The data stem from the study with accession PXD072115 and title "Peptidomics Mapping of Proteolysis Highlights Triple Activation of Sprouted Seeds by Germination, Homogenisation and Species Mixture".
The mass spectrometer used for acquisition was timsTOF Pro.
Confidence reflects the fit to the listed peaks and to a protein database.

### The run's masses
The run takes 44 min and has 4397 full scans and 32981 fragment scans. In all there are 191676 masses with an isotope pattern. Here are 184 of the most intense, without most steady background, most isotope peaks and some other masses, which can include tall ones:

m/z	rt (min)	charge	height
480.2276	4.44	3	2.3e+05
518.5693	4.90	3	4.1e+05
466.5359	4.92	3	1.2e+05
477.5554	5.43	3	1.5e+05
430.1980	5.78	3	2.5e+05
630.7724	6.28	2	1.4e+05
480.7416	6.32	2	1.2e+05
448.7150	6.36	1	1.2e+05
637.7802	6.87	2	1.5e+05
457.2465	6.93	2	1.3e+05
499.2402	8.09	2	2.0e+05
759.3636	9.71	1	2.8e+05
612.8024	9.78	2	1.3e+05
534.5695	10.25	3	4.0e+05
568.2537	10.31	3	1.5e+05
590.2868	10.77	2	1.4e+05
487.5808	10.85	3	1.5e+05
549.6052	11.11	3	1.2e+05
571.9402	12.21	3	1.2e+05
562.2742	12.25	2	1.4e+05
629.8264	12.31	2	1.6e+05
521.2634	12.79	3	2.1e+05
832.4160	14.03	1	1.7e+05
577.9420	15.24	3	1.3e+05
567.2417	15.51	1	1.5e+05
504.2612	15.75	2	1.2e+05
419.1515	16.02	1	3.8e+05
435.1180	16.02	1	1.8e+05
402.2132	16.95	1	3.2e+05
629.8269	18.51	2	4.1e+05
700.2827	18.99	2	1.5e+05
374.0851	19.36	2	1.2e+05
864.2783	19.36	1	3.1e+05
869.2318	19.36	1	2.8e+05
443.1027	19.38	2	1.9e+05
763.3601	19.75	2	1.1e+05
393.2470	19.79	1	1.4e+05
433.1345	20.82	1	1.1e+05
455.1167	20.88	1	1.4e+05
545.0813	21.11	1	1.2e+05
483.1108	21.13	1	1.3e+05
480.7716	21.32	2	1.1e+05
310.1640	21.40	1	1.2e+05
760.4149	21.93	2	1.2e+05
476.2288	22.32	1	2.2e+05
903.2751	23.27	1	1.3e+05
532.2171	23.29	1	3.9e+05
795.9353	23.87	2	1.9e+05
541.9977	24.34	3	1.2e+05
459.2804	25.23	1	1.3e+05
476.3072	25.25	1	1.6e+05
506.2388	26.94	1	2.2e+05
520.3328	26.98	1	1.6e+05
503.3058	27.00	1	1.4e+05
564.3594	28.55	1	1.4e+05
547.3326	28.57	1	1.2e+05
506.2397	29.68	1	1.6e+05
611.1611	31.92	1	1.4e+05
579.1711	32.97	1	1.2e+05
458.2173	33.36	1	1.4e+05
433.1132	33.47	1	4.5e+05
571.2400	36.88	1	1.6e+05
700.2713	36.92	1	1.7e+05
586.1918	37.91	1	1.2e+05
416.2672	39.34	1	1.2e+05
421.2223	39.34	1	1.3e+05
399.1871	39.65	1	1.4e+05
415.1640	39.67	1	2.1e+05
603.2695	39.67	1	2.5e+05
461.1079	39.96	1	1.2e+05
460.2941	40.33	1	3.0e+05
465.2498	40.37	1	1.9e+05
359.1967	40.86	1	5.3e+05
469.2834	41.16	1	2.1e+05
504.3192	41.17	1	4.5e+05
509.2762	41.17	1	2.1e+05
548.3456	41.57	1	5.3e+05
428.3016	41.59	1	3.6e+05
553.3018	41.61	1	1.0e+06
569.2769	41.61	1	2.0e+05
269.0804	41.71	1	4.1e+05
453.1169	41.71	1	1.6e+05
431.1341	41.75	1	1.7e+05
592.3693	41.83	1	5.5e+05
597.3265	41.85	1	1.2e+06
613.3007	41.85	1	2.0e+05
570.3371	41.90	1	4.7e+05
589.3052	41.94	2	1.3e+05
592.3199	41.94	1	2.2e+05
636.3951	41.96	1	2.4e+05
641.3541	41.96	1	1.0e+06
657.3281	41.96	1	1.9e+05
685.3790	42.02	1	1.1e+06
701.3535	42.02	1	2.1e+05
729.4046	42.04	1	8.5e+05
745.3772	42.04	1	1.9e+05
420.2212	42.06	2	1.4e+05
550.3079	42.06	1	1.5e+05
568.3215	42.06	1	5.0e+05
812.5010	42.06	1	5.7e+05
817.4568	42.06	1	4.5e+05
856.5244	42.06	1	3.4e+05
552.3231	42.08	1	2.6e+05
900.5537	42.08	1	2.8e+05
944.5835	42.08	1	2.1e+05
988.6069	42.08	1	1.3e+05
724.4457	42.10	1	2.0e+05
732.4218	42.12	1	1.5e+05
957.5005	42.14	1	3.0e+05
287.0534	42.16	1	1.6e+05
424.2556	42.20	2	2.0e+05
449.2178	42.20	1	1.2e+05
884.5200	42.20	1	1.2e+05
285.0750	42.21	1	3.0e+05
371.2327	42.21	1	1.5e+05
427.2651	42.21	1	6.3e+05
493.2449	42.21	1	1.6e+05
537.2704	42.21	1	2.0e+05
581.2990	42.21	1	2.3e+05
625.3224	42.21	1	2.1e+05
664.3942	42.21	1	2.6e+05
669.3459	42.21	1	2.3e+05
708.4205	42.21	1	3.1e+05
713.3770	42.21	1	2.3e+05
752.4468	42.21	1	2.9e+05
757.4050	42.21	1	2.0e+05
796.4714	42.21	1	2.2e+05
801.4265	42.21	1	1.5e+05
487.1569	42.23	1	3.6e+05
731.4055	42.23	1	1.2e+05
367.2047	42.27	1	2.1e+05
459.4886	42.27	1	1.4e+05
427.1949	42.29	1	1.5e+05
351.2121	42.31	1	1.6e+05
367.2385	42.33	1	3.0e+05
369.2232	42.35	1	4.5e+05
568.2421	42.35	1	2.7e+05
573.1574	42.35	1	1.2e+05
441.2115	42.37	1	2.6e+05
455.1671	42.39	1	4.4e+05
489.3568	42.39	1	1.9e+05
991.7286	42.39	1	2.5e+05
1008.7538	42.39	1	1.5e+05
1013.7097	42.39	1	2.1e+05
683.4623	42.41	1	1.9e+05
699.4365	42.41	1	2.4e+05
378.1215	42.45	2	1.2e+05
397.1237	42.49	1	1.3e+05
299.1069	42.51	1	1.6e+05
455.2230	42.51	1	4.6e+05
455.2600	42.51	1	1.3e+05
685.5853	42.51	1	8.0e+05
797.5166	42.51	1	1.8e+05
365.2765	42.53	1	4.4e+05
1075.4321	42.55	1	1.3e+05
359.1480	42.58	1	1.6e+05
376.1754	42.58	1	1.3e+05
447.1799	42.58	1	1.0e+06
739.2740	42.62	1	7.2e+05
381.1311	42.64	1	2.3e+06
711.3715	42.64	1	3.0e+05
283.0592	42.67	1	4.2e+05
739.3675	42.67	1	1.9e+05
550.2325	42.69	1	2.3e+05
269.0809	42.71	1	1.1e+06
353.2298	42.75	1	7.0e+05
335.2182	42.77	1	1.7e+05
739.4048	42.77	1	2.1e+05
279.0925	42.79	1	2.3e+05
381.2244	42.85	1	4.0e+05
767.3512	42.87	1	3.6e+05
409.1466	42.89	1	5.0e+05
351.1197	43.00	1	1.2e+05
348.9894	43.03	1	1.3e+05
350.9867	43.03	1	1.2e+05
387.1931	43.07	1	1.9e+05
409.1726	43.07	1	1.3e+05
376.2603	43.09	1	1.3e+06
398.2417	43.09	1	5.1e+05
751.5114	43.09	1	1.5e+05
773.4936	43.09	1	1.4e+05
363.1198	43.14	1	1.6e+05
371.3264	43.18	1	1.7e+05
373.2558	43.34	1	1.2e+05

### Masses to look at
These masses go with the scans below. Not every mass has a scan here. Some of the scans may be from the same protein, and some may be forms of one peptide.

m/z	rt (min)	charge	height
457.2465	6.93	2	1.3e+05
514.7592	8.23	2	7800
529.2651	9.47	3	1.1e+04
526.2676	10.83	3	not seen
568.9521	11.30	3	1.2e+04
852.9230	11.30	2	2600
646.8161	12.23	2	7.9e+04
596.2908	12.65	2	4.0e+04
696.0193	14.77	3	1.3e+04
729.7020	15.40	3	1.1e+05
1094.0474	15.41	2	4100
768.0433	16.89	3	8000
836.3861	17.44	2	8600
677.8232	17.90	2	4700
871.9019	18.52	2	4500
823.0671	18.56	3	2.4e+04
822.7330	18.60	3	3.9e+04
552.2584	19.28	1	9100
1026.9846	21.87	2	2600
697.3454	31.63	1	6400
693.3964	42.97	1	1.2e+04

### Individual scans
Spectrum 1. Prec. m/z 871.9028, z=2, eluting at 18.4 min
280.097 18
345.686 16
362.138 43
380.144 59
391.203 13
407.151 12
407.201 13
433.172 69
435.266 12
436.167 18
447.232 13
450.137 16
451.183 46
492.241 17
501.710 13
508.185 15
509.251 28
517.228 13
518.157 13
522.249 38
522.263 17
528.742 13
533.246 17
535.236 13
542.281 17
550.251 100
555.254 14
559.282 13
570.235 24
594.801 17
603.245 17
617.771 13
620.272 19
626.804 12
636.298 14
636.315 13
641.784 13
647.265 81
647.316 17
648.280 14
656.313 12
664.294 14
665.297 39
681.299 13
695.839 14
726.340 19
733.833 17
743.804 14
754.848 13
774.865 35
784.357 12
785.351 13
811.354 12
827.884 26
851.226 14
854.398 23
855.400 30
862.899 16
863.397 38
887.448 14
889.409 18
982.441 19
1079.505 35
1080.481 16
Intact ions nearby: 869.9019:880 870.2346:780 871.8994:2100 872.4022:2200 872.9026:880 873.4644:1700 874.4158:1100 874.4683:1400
Ions assigned: 570.235 is y5, 726.340 is y6 +R, 854.398 is y7 +Q, 982.441 is y8 +Q, 1079.505 is y9 +P, 380.144 is b3 +YDT, 451.183 is b4 +A, 550.251 is b5 +V, 664.294 is b6 +N, 889.409 is b8 +PQ, 362.138 is b3-H2O, 433.172 is b4-H2O, 647.265 is b6-NH3, 774.865 is b13-H2O++, 636.298 is a6, 862.899 is precursor-H2O++, 863.397 is precursor-NH3++
Match: YDTAVNPQQRYETSA 99%
From: P24 oleosin-like (LOC101492171, A0A1S2XSP2)

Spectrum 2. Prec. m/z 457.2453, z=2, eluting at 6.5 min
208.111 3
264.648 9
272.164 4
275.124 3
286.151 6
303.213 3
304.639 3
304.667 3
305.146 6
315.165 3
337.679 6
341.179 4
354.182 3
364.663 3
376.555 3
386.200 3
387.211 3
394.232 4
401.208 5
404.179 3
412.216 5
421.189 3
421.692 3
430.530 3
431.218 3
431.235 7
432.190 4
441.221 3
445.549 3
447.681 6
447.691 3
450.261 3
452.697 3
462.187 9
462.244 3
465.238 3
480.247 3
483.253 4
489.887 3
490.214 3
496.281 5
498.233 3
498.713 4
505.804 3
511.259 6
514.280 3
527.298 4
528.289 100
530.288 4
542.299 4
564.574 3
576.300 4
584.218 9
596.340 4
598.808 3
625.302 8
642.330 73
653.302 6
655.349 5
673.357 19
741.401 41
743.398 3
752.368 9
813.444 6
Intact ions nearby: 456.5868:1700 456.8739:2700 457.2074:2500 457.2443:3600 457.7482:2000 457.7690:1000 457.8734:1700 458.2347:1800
Ions assigned: 431.235 is y3 +QQR, 528.289 is y4 +P, 264.648 is y4++, 642.330 is y5 +N, 741.401 is y6 +V, 272.164 is b3 +TAV, 386.200 is b4 +N, 483.253 is b5 +P, 286.151 is y2-NH3, 511.259 is y4-NH3, 625.302 is y5-NH3, 465.238 is b5-H2O
Match: TAVNPQQR 99%
From: P24 oleosin-like (LOC101492171, A0A1S2XSP2)

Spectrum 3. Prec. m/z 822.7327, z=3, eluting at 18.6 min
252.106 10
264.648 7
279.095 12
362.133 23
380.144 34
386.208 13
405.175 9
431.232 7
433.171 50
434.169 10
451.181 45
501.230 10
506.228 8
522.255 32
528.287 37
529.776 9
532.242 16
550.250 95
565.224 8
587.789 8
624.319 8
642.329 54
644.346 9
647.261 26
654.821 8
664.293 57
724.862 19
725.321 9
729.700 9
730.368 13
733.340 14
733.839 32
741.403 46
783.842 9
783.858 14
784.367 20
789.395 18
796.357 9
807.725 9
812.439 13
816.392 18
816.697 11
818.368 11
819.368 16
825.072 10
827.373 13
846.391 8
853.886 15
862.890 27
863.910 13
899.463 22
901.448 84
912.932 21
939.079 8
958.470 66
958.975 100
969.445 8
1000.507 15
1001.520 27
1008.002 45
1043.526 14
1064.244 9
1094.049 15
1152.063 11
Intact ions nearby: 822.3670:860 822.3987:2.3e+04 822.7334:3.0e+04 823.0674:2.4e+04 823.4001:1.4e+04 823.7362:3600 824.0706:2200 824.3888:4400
Ions assigned: 431.232 is y3 +QQR, 528.287 is y4 +P, 264.648 is y4++, 642.329 is y5 +N, 741.403 is y6 +V, 812.439 is y7 +A, 899.463 is y8 +S, 1000.507 is y9 +T, 724.862 is y12++ +RYE, 901.448 is y15++ +PQQ, 958.470 is y16++ +N, 1008.002 is y17++ +V, 1043.526 is y18++ +A, 1094.049 is y19++ +T, 729.700 is y19+++, 279.095 is b2 +YD, 380.144 is b3 +T, 451.181 is b4 +A, 550.250 is b5 +V, 664.293 is b6 +N, 733.340 is b12++, 783.858 is b13++ +T, 827.373 is b14++ +S, 862.890 is b15++ +A, 969.445 is b17++ +VN, 362.133 is b3-H2O, 433.171 is b4-H2O, 532.242 is b5-H2O, 647.261 is b6-NH3, 818.368 is b14-H2O++, 853.886 is b15-H2O++, 522.255 is a5, 816.392 is precursor-H2O+++, 733.839 is b12++ isotope, 958.975 is y16++ isotope
Match: YDTAVNPQQRYETSAVNPQQR at M+1 99%
From: P24 oleosin-like (LOC101492171, A0A1S2XSP2)

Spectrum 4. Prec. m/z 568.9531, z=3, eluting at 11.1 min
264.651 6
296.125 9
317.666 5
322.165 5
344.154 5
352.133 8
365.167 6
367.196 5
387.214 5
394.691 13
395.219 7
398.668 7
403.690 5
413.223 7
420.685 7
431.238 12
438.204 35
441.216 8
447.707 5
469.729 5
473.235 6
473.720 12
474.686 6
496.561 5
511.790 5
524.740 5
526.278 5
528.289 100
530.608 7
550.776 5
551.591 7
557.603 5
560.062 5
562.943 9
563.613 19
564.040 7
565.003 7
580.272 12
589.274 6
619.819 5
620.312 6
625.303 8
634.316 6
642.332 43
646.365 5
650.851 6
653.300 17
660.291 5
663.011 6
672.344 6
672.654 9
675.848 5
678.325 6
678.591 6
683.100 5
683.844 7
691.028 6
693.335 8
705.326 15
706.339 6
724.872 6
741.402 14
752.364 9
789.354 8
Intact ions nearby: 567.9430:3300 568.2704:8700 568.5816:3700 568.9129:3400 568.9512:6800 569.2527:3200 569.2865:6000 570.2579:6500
Ions assigned: 431.238 is y3 +QQR, 528.289 is y4 +P, 264.651 is y4++, 642.332 is y5 +N, 741.402 is y6 +V, 724.872 is y12++, 413.223 is b3 +QQR, 705.326 is b5 +YE, 403.690 is b6++ +T, 589.274 is b10++, 625.303 is y5-NH3, 395.219 is b3-H2O, 789.354 is b6-NH3, 394.691 is b6-H2O++, 438.204 is b7-H2O++, 473.720 is b8-H2O++, 580.272 is b10-H2O++, 693.335 is b12-NH3++, 562.943 is precursor-H2O+++
Match: QQRYETSAVNPQQR 99%
From: P24 oleosin-like (LOC101492171, A0A1S2XSP2)

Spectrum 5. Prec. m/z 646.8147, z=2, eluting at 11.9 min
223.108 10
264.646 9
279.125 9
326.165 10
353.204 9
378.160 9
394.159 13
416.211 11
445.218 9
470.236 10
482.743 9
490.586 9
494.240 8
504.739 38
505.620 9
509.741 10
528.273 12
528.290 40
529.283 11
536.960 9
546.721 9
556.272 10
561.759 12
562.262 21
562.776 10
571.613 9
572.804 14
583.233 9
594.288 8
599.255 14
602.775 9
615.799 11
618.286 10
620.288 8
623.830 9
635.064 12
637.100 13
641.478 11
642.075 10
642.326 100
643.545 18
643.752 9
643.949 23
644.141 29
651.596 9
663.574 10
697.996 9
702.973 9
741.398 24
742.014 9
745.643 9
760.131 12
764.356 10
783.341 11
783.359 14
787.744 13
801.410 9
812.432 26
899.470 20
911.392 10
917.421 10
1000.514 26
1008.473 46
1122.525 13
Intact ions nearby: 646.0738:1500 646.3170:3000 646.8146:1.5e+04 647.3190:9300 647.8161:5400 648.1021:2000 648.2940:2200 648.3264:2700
Relative to scan 4, this peptide measures about 412.22 Da lighter. Recurring here: scan 4's y4, y5 and y6.
Ions assigned: 528.290 is y4, 642.326 is y5 +N, 741.398 is y6 +V, 812.432 is y7 +A, 899.470 is y8 +S, 1000.514 is y9 +T, 394.159 is b3 +YET, 556.272 is y10-H2O++
Match: YETSAVNPQQR 99%
From: P24 oleosin-like (LOC101492171, A0A1S2XSP2)

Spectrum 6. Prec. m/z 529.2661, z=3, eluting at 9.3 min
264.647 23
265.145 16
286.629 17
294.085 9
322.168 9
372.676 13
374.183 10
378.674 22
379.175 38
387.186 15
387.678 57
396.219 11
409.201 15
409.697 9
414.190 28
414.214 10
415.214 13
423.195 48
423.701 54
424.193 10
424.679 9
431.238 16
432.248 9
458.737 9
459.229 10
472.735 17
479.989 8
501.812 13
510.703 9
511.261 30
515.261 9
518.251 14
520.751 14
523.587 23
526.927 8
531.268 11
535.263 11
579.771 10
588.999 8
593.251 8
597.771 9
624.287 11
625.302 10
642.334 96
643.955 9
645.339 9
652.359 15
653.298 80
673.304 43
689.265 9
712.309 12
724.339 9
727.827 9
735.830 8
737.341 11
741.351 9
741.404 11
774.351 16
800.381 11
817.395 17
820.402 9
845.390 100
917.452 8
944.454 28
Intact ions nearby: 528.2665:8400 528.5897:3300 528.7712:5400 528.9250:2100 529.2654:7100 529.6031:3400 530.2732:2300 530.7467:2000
Compared with scan 2, the neutral mass is about 672.30 Da heavier. The peaks in common include that scan's y3, y4++, y5 and y6. Shifted by that mass: that scan's b3 to 944.454 (b8 here).
Ions assigned: 431.238 is y3 +QQR, 264.647 is y4++ +P, 642.334 is y5 +N, 741.404 is y6 +V, 673.304 is b5, 774.351 is b6 +T, 387.678 is b6++, 845.390 is b7 +A, 423.195 is b7++, 944.454 is b8 +V, 472.735 is b8++, 414.214 is y3-NH3, 511.261 is y4-NH3, 625.302 is y5-NH3, 378.674 is b6-H2O++, 414.190 is b7-H2O++, 520.751 is b9-H2O++, 817.395 is a7, 523.587 is precursor-NH3+++, 387.186 is int(DTAV)
Match: THRYDTAVNPQQR 99%
From: P24 oleosin-like (LOC101492171, A0A1S2XSP2)

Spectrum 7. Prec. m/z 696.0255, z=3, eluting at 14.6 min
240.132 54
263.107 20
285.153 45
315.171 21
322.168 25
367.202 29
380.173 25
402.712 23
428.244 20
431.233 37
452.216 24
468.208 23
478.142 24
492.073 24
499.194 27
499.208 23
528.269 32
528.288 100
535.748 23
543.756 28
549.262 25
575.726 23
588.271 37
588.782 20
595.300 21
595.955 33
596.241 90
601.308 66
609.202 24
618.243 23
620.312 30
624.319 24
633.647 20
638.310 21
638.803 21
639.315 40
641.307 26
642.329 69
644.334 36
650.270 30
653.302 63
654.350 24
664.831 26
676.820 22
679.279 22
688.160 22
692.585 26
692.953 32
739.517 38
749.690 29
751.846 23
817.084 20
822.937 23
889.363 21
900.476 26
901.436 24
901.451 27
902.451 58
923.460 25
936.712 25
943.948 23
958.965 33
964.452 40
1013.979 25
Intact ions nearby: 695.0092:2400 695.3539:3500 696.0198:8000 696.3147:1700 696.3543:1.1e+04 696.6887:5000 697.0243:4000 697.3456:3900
Ions assigned: 431.233 is y3 +QQR, 528.288 is y4 +P, 642.329 is y5 +N, 901.451 is y15++, 639.315 is y16+++ +N, 285.153 is b3 +AVN, 638.310 is y11-NH3++, 620.312 is b6-H2O
Match: AVNPQQRYETSAVNPQQR 40%
From: P24 oleosin-like (LOC101492171, A0A1S2XSP2), if the peptide is right

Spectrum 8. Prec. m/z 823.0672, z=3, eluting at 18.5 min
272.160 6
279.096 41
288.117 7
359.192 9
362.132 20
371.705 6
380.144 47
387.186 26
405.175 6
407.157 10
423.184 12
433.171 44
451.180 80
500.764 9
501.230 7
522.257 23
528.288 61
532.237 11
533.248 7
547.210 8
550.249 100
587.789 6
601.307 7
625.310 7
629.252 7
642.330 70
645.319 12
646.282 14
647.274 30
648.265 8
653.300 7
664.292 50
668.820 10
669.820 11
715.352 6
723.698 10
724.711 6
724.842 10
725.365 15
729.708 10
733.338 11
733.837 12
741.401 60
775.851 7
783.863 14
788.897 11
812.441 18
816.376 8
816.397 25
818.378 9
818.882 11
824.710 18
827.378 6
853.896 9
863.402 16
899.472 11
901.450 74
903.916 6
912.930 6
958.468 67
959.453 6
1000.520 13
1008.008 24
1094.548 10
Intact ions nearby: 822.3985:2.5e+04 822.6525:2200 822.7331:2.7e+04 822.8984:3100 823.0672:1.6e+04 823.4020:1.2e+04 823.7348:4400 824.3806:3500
Ions assigned: 528.288 is y4, 642.330 is y5 +N, 741.401 is y6 +V, 812.441 is y7 +A, 899.472 is y8 +S, 1000.520 is y9 +T, 500.764 is y9++, 788.897 is y13++, 901.450 is y15++ +PQ, 958.468 is y16++ +N, 1008.008 is y17++ +V, 279.096 is b2 +YD, 380.144 is b3 +T, 451.180 is b4 +A, 550.249 is b5 +V, 664.292 is b6 +N, 668.820 is b11++, 733.338 is b12++ +E, 783.863 is b13++ +T, 827.378 is b14++ +S, 625.310 is y5-NH3, 362.132 is b3-H2O, 433.171 is b4-H2O, 532.237 is b5-H2O, 646.282 is b6-H2O, 647.274 is b6-NH3, 818.378 is b14-H2O++, 853.896 is b15-H2O++, 903.916 is b16-NH3++, 423.184 is a4, 522.257 is a5, 816.397 is precursor-H2O+++, 272.160 is int(TAV), 288.117 is int(DTA), 359.192 is int(TSAV), 387.186 is int(DTAV), 733.837 is b12++ isotope, 818.882 is b14-H2O++ isotope
Match: YDTAVNPQQRYETSAVNPQQR at M+2 99%
From: P24 oleosin-like (LOC101492171, A0A1S2XSP2)

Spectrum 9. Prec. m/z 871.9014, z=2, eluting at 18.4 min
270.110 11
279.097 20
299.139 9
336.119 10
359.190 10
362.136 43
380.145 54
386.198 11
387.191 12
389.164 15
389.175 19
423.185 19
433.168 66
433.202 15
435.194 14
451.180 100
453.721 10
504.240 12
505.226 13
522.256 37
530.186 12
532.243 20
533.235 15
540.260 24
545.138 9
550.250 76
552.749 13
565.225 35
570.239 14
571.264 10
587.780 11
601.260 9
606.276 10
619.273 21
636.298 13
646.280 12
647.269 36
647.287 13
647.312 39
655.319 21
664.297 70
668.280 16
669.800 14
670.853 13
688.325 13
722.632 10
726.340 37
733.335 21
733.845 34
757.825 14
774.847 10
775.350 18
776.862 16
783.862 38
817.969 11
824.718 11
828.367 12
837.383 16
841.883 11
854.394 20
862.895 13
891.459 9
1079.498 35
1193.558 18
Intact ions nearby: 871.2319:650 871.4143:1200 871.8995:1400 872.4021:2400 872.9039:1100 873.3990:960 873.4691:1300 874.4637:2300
The same precursor as scan 1 and at about the same time. Recurring here: that scan's b3, b4, b5, b6, y5, y6, y7 and y9.
Ions assigned: 570.239 is y5, 726.340 is y6 +R, 854.394 is y7 +Q, 1079.498 is y9 +PQ, 540.260 is y9++, 1193.558 is y10 +N, 279.097 is b2 +YD, 380.145 is b3 +T, 451.180 is b4 +A, 550.250 is b5 +V, 664.297 is b6 +N, 733.335 is b12++, 783.862 is b13++ +T, 389.164 is y4-H2O, 837.383 is y7-NH3, 362.136 is b3-H2O, 433.168 is b4-H2O, 532.243 is b5-H2O, 646.280 is b6-H2O, 647.269 is b6-NH3, 774.847 is b13-H2O++, 775.350 is b13-NH3++, 423.185 is a4, 522.256 is a5, 636.298 is a6, 862.895 is precursor-H2O++
Match: YDTAVNPQQRYETSA 99%
From: P24 oleosin-like (LOC101492171, A0A1S2XSP2)

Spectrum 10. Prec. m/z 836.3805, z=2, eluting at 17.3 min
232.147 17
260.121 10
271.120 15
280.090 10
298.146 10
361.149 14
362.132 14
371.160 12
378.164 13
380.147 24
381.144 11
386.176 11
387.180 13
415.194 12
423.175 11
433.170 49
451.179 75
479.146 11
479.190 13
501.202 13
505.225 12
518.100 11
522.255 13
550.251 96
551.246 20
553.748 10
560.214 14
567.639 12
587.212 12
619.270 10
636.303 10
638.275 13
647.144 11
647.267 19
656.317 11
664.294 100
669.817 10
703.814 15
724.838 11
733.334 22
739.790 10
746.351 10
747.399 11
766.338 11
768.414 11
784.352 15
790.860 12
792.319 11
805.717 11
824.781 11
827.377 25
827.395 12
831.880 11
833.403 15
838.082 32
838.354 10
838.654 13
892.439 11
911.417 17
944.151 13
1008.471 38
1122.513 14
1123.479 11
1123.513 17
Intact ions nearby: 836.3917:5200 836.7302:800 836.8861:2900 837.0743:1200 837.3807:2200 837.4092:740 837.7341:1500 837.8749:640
Against scan 9, the neutral mass is about 71.04 Da lighter. The peaks in common include that scan's b3, b4, b5, b6 and b12++. Moved by the same mass: scan 9's y9 to 1008.471 (y8 here), y10 to 1122.513 (y9 here).
Ions assigned: 911.417 is y7, 1008.471 is y8 +P, 1122.513 is y9 +N, 380.147 is b3 +YDT, 451.179 is b4 +A, 550.251 is b5 +V, 664.294 is b6 +N, 733.334 is b12++, 638.275 is y5-NH3, 766.338 is y6-NH3, 362.132 is b3-H2O, 433.170 is b4-H2O, 647.267 is b6-NH3, 522.255 is a5, 827.377 is precursor-H2O++, 1123.513 is y9 isotope
Match: YDTAVNPQQRYETS 90%
From: P24 oleosin-like (LOC101492171, A0A1S2XSP2)

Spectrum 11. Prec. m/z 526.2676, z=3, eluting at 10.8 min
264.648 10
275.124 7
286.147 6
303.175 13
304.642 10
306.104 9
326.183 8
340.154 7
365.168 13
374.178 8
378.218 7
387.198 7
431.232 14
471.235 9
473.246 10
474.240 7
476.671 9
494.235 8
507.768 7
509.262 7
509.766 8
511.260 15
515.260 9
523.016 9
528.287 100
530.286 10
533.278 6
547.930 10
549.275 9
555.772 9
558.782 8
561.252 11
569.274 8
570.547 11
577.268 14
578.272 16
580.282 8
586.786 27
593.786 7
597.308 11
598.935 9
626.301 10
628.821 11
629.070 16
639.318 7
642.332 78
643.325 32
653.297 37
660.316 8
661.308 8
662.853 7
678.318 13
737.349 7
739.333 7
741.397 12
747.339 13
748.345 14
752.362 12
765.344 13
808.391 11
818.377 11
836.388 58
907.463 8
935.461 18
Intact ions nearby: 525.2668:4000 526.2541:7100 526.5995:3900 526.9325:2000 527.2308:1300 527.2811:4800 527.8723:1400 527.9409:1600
Relative to scan 4, the neutral mass is about 128.06 Da lighter. The peaks in common include scan 4's y3, y4, y4++, y5 and y6. Shifted by that mass: scan 4's b5 to 577.268 (b4 here).
Ions assigned: 303.175 is y2 +QR, 431.232 is y3 +Q, 528.287 is y4 +P, 264.648 is y4++, 642.332 is y5 +N, 741.397 is y6 +V, 577.268 is b4, 678.318 is b5 +T, 765.344 is b6 +S, 836.388 is b7 +A, 935.461 is b8 +V, 286.147 is y2-NH3, 511.260 is y4-NH3, 660.316 is b5-H2O, 747.339 is b6-H2O, 374.178 is b6-H2O++, 818.377 is b7-H2O, 549.275 is a4, 808.391 is a7, 907.463 is a8
Match: QRYETSAVNPQQR 99%
From: P24 oleosin-like (LOC101492171, A0A1S2XSP2)

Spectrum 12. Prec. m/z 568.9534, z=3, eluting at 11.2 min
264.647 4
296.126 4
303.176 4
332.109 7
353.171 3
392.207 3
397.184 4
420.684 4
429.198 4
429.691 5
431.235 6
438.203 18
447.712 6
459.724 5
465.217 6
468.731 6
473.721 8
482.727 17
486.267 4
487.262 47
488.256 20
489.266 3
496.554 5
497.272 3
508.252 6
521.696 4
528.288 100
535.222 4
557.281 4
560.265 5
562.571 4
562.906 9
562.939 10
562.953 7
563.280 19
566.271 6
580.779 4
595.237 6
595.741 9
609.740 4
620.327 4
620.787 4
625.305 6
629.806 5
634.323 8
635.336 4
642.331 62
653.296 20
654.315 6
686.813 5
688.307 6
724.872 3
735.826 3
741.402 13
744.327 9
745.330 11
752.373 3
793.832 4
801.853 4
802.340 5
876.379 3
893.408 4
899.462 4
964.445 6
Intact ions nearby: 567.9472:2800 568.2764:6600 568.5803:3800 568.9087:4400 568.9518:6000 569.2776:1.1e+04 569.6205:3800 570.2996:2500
Same precursor as scan 4 and at about the same time. Recurring here: scan 4's y3, y4, y4++, y5 and y6.
Ions assigned: 303.176 is y2 +QR, 431.235 is y3 +Q, 528.288 is y4 +P, 264.647 is y4++, 642.331 is y5 +N, 741.402 is y6 +V, 899.462 is y8 +SA, 353.171 is b5++, 893.408 is b7 +TS, 964.445 is b8 +A, 482.727 is b8++, 625.305 is y5-NH3, 688.307 is b5-NH3, 876.379 is b7-NH3, 438.203 is b7-H2O++, 473.721 is b8-H2O++, 562.953 is precursor-H2O+++, 563.280 is precursor-NH3+++
Match: QQRYETSAVNPQQR 99%
From: P24 oleosin-like (LOC101492171, A0A1S2XSP2)

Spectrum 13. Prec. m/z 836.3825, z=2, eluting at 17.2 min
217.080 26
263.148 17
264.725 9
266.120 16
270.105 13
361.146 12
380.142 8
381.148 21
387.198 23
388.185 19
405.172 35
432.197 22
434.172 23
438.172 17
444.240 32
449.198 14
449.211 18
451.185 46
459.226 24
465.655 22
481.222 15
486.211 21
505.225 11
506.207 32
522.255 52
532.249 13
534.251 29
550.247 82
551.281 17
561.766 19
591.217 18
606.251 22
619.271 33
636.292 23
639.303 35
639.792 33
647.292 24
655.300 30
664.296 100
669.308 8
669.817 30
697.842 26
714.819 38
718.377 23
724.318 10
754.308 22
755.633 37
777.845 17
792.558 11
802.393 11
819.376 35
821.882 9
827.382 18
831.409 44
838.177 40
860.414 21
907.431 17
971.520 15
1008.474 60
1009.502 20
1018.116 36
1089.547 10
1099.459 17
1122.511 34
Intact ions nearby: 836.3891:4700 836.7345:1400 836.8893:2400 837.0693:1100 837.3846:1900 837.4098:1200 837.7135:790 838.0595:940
Same precursor as scan 10 and at about the same time. The peaks in common include that scan's b3, b4, b5, b6, y8 and y9.
Ions assigned: 655.300 is y5, 1008.474 is y8 +PQQ, 1122.511 is y9 +N, 561.766 is y9++, 380.142 is b3 +YDT, 451.185 is b4 +A, 550.247 is b5 +V, 664.296 is b6 +N, 532.249 is b5-H2O, 522.255 is a5, 827.382 is precursor-H2O++, 449.211 is int(RYE)
Match: YDTAVNPQQRYETS 55%
From: P24 oleosin-like (LOC101492171, A0A1S2XSP2), if the peptide is right

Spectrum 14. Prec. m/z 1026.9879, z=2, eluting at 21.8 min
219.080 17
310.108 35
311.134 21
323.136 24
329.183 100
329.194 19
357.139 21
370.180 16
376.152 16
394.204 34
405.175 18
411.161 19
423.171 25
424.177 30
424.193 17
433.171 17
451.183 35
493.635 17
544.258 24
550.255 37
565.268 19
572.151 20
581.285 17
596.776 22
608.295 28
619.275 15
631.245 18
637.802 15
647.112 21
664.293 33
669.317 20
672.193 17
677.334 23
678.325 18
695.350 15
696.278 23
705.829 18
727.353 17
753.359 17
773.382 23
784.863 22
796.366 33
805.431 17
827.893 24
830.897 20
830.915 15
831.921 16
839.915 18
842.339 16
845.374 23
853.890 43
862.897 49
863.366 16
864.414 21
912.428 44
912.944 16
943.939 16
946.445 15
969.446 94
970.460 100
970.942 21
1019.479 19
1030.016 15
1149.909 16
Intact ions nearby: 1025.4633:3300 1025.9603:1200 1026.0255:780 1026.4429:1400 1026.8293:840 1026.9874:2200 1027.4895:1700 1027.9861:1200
Ions assigned: 329.183 is y3 +VNP, 695.350 is y12++, 451.183 is b4, 550.255 is b5 +V, 664.293 is b6 +N, 862.897 is b15++, 912.428 is b16++ +V, 969.446 is b17++ +N, 863.366 is y8-NH3, 1019.479 is y9-NH3, 637.802 is y11-H2O++, 433.171 is b4-H2O, 853.890 is b15-H2O++
Match: YDTAVNPQQRYETSAVNP 35%
From: P24 oleosin-like (LOC101492171, A0A1S2XSP2), if the peptide is right

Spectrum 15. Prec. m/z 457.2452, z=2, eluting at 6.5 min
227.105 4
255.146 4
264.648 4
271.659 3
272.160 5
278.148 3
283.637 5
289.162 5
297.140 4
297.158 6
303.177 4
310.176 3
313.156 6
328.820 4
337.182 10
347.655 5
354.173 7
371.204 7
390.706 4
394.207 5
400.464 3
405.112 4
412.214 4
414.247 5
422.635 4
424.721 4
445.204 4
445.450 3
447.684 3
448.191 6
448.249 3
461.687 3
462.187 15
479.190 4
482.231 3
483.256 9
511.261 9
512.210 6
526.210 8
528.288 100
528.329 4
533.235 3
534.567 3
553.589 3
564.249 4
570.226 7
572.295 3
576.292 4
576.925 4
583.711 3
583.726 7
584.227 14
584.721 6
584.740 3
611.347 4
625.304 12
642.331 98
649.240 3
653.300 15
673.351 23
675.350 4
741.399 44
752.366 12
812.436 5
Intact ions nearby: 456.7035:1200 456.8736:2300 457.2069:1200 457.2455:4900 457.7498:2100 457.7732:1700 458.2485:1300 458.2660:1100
The same precursor as scan 2 and at about the same time. Recurring here: scan 2's b3, b5, y4, y4++, y5 and y6.
Ions assigned: 303.177 is y2 +QR, 528.288 is y4 +PQ, 264.648 is y4++, 642.331 is y5 +N, 741.399 is y6 +V, 371.204 is y6++, 812.436 is y7 +A, 272.160 is b3 +TAV, 483.256 is b5 +NP, 511.261 is y4-NH3, 625.304 is y5-NH3, 313.156 is y5-NH3++
Match: TAVNPQQR 99%
From: P24 oleosin-like (LOC101492171, A0A1S2XSP2)

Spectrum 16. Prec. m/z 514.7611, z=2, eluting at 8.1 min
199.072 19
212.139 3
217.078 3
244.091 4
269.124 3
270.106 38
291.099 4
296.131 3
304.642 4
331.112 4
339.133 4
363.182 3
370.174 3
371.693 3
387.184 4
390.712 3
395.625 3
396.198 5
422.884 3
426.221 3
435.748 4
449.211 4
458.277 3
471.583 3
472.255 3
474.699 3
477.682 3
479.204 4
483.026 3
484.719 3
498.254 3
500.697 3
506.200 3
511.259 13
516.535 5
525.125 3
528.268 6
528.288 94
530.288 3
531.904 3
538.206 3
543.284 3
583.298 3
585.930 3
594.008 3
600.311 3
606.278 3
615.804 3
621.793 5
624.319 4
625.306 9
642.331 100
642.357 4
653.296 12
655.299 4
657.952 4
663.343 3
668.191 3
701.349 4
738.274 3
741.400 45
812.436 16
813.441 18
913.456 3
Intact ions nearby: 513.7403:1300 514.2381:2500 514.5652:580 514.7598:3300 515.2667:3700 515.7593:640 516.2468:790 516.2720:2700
Against scan 2, the neutral mass is about 115.03 Da heavier. Shared peaks include that scan's y4, y5 and y6.
Ions assigned: 528.288 is y4, 642.331 is y5 +N, 741.400 is y6 +V, 812.436 is y7 +A, 217.078 is b2 +DT, 387.184 is b4 +AV, 511.259 is y4-NH3, 625.306 is y5-NH3, 199.072 is b2-H2O, 270.106 is b3-H2O
Match: DTAVNPQQR 99%
From: P24 oleosin-like (LOC101492171, A0A1S2XSP2)

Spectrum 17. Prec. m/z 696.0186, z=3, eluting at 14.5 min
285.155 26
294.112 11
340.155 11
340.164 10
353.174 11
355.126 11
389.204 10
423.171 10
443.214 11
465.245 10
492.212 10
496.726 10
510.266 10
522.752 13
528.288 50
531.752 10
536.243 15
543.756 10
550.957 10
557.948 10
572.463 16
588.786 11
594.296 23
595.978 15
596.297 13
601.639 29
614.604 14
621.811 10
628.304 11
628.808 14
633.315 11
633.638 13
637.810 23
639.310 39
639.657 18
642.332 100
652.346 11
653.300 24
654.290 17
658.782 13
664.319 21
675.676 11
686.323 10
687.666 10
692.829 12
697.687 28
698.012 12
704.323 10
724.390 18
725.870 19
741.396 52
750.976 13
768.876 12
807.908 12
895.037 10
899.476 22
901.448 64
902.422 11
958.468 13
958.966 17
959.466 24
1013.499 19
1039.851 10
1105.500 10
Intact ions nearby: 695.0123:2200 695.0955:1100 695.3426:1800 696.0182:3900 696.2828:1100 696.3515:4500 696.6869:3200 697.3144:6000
Relative to scan 12, this peptide measures about 381.20 Da heavier. Shared peaks include scan 12's y4, y5, y6 and y8.
Ions assigned: 528.288 is y4, 642.332 is y5 +N, 741.396 is y6 +V, 899.476 is y8 +SA, 901.448 is y15++, 958.468 is y16++ +N, 285.155 is b3 +AVN, 510.266 is b5 +PQ, 594.296 is b10++, 637.810 is b11++ +S, 389.204 is b7-NH3++, 628.808 is b11-H2O++, 664.319 is b12-H2O++, 340.164 is int(NPQ), 958.966 is y16++ isotope, 959.466 is y16++ 2nd isotope
Match: AVNPQQRYETSAVNPQQR 90%
From: P24 oleosin-like (LOC101492171, A0A1S2XSP2)

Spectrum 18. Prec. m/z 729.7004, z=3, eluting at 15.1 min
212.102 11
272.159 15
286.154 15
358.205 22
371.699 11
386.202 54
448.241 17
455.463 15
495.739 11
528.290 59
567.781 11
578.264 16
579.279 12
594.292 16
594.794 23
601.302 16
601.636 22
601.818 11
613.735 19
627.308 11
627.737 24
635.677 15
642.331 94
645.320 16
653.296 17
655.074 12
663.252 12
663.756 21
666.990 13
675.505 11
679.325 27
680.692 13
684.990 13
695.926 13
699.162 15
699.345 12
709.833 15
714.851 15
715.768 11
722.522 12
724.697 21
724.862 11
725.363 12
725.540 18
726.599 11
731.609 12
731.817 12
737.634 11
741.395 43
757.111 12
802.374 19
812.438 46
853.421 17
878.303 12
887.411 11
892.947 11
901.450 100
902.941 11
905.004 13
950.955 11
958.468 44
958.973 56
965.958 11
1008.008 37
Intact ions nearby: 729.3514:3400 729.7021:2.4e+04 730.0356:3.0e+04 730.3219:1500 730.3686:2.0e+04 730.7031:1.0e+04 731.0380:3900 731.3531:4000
Compared with scan 17, this peptide measures about 101.05 Da heavier. Shared peaks include that scan's y4, y5, y6, y15++ and y16++. Moved by the same mass: scan 17's b3 to 386.202 (b4 here).
Ions assigned: 528.290 is y4, 642.331 is y5 +N, 741.395 is y6 +V, 812.438 is y7 +A, 724.862 is y12++, 901.450 is y15++ +PQQ, 958.468 is y16++ +N, 1008.008 is y17++ +V, 272.159 is b3 +TAV, 386.202 is b4 +N, 448.241 is b8++, 594.292 is b10++ +YE, 286.154 is y2-NH3, 892.947 is y15-NH3++, 679.325 is b12-H2O++, 714.851 is b13-H2O++, 212.102 is int(NP), 594.794 is b10++ isotope, 725.363 is y12++ isotope, 958.973 is y16++ isotope
Match: TAVNPQQRYETSAVNPQQR 99%
From: P24 oleosin-like (LOC101492171, A0A1S2XSP2)

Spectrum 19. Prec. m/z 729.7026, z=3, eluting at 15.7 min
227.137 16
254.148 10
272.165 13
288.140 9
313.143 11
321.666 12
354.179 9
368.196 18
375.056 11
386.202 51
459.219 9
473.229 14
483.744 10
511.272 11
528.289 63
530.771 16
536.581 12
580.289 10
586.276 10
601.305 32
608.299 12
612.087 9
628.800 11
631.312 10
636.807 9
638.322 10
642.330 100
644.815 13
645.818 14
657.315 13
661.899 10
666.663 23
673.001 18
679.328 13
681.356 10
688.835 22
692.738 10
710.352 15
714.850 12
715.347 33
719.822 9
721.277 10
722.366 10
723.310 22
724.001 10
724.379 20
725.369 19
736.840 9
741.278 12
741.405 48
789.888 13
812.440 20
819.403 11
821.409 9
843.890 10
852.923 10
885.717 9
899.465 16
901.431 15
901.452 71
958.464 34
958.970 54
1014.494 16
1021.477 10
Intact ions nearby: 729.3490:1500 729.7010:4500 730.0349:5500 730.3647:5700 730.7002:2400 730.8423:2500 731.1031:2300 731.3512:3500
The same precursor as scan 18. Shared peaks include that scan's b3, b4, y4, y5, y6, y7, y15++ and y16++.
Ions assigned: 528.289 is y4, 642.330 is y5 +N, 321.666 is y5++, 741.405 is y6 +V, 812.440 is y7 +A, 899.465 is y8 +S, 852.923 is y14++, 901.452 is y15++ +P, 958.464 is y16++ +N, 272.165 is b3 +TAV, 386.202 is b4 +N, 644.815 is b11++, 511.272 is y4-NH3, 724.379 is y6-NH3, 254.148 is b3-H2O, 368.196 is b4-H2O, 679.328 is b12-H2O++, 714.850 is b13-H2O++, 715.347 is b13-NH3++, 821.409 is b15-H2O++, 354.179 is int(PQQ), 958.970 is y16++ isotope
Match: TAVNPQQRYETSAVNPQQR 90%
From: P24 oleosin-like (LOC101492171, A0A1S2XSP2)

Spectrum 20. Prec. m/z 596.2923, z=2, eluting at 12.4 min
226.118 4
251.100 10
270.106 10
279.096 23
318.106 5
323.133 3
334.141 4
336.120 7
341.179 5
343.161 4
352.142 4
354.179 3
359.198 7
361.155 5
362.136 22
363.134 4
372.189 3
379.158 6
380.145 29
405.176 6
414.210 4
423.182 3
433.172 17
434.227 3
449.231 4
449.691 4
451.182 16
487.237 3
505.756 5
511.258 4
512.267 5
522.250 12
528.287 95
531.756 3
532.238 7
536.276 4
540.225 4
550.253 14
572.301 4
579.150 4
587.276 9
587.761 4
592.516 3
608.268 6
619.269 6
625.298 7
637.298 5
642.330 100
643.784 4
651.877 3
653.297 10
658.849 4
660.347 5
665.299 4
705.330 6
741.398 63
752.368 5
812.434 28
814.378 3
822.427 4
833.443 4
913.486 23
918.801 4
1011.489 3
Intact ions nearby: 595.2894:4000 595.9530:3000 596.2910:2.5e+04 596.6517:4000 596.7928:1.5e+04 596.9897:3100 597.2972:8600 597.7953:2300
Against scan 16, this peptide measures about 163.06 Da heavier. Recurring here: scan 16's y4, y5, y6 and y7. Moved by the same mass: that scan's b2 to 380.145 (b3 here), b4 to 550.253 (b5 here).
Ions assigned: 528.287 is y4, 642.330 is y5 +N, 741.398 is y6 +V, 812.434 is y7 +A, 913.486 is y8 +T, 279.096 is b2 +YD, 380.145 is b3 +T, 451.182 is b4 +A, 550.253 is b5 +V, 414.210 is y3-NH3, 511.258 is y4-NH3, 625.298 is y5-NH3, 1011.489 is y9-NH3, 505.756 is y9-H2O++, 362.136 is b3-H2O, 433.172 is b4-H2O, 532.238 is b5-H2O, 251.100 is a2, 522.250 is a5, 226.118 is int(PQ), 354.179 is int(PQQ)
Match: YDTAVNPQQR 99%
From: P24 oleosin-like (LOC101492171, A0A1S2XSP2)

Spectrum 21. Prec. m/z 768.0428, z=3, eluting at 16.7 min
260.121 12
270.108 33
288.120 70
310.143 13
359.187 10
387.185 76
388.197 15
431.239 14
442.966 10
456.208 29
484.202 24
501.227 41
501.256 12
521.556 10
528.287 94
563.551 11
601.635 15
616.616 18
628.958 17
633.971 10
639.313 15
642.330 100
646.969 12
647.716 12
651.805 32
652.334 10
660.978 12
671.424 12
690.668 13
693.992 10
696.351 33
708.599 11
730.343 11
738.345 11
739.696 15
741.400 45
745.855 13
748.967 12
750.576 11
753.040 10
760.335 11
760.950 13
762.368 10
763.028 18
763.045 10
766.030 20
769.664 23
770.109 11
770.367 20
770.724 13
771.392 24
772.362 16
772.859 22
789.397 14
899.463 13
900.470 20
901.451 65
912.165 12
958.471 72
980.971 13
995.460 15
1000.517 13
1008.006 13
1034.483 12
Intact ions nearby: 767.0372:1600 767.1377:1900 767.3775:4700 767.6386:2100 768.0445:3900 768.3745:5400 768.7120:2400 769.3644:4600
Against scan 19, this peptide measures about 115.02 Da heavier. The peaks in common include scan 19's y4, y5, y6, y8, y15++ and y16++. Shifted by that mass: that scan's b3 to 387.185 (b4 here), b4 to 501.227 (b5 here).
Ions assigned: 431.239 is y3 +QQR, 528.287 is y4 +P, 642.330 is y5 +N, 741.400 is y6 +V, 899.463 is y8 +SA, 1000.517 is y9 +T, 901.451 is y15++, 958.471 is y16++ +N, 1008.006 is y17++ +V, 288.120 is b3 +DTA, 387.185 is b4 +V, 501.227 is b5 +N, 651.805 is b11++, 745.855 is b13++ +TS, 270.108 is b3-H2O, 484.202 is b5-NH3, 772.362 is b14-H2O++, 772.859 is b14-NH3++, 260.121 is a3, 762.368 is precursor-NH3+++
Match: DTAVNPQQRYETSAVNPQQR 99%
From: P24 oleosin-like (LOC101492171, A0A1S2XSP2)

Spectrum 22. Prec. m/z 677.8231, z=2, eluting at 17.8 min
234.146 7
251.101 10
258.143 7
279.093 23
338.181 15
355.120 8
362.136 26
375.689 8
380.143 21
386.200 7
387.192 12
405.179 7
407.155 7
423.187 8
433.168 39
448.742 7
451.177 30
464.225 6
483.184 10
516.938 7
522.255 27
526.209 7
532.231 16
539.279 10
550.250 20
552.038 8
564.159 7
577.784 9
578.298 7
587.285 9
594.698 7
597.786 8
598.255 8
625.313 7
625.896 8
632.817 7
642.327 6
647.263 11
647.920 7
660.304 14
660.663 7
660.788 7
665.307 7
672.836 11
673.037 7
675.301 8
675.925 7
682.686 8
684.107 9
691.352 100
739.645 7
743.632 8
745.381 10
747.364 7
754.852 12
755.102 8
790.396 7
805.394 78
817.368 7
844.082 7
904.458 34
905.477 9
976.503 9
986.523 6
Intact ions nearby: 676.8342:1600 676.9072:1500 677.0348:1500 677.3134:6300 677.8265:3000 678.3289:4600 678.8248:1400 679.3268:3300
Relative to scan 20, this peptide measures about 163.06 Da heavier. Shared peaks include scan 20's b2, b3, b4 and b5. Shifted by that mass: that scan's y4 to 691.352 (y5 here), y5 to 805.394 (y6 here), y6 to 904.458 (y7 here).
Ions assigned: 338.181 is y2 +RY, 691.352 is y5 +PQQ, 805.394 is y6 +N, 904.458 is y7 +V, 279.093 is b2 +YD, 380.143 is b3 +T, 451.177 is b4 +A, 550.250 is b5 +V, 587.285 is b10++, 362.136 is b3-H2O, 433.168 is b4-H2O, 532.231 is b5-H2O, 647.263 is b6-NH3, 251.101 is a2, 423.187 is a4, 522.255 is a5, 386.200 is int(TAVN)
Match: YDTAVNPQQRY 99%
From: P24 oleosin-like (LOC101492171, A0A1S2XSP2)

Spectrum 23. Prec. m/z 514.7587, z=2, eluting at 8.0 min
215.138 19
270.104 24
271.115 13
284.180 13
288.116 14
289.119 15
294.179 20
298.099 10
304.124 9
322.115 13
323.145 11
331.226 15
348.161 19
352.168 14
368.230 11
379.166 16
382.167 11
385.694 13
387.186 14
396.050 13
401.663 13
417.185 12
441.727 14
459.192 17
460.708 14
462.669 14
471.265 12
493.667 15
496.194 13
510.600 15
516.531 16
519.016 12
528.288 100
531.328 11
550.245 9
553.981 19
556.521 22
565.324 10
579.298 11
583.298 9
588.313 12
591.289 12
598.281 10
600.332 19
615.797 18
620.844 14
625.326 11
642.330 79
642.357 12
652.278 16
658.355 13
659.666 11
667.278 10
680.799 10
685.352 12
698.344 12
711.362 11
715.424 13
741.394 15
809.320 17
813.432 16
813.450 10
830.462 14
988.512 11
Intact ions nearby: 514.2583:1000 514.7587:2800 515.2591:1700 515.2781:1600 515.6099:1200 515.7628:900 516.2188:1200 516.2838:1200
The same precursor as scan 16 and at about the same time. The peaks in common include scan 16's b4, y4, y5 and y6.
Ions assigned: 528.288 is y4, 642.330 is y5 +N, 741.394 is y6 +V, 288.116 is b3 +DTA, 387.186 is b4 +V, 598.281 is b6 +NP, 270.104 is b3-H2O
Match: DTAVNPQQR 99%
From: P24 oleosin-like (LOC101492171, A0A1S2XSP2)

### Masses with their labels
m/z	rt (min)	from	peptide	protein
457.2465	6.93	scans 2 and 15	TAVNPQQR	P24 oleosin-like (A0A1S2XSP2)
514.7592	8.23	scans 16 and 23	DTAVNPQQR	P24 oleosin-like (A0A1S2XSP2)
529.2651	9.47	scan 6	THRYDTAVNPQQR	P24 oleosin-like (A0A1S2XSP2)
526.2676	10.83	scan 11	QRYETSAVNPQQR	P24 oleosin-like (A0A1S2XSP2)
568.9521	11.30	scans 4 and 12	QQRYETSAVNPQQR	P24 oleosin-like (A0A1S2XSP2)
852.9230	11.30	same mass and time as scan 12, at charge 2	QQRYETSAVNPQQR	P24 oleosin-like (A0A1S2XSP2)
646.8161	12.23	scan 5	YETSAVNPQQR	P24 oleosin-like (A0A1S2XSP2)
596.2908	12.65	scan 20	YDTAVNPQQR	P24 oleosin-like (A0A1S2XSP2)
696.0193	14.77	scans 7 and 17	AVNPQQRYETSAVNPQQR	P24 oleosin-like (A0A1S2XSP2)
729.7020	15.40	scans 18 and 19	TAVNPQQRYETSAVNPQQR	P24 oleosin-like (A0A1S2XSP2)
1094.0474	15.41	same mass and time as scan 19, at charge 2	TAVNPQQRYETSAVNPQQR	P24 oleosin-like (A0A1S2XSP2)
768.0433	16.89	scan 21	DTAVNPQQRYETSAVNPQQR	P24 oleosin-like (A0A1S2XSP2)
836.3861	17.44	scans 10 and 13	YDTAVNPQQRYETS	P24 oleosin-like (A0A1S2XSP2)
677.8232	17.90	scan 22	YDTAVNPQQRY	P24 oleosin-like (A0A1S2XSP2)
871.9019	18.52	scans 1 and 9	YDTAVNPQQRYETSA	P24 oleosin-like (A0A1S2XSP2)
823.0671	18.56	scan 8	YDTAVNPQQRYETSAVNPQQR at M+2	P24 oleosin-like (A0A1S2XSP2)
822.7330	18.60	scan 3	YDTAVNPQQRYETSAVNPQQR at M+1	P24 oleosin-like (A0A1S2XSP2)
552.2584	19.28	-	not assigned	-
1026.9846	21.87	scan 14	YDTAVNPQQRYETSAVNP (only a guess)	P24 oleosin-like (A0A1S2XSP2), if the peptide is right
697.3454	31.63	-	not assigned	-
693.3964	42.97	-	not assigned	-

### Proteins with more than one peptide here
- Scans 1, 2, 3, 4, 5, 6, 8, 9, 10, 11, 12, 15, 16, 17, 18, 19, 20, 21, 22 and 23: 14 peptides of P24 oleosin-like (LOC101492171, A0A1S2XSP2). These scans cover residues 15-38 of its 203 residues. Scans 7, 13 and 14 may belong here too.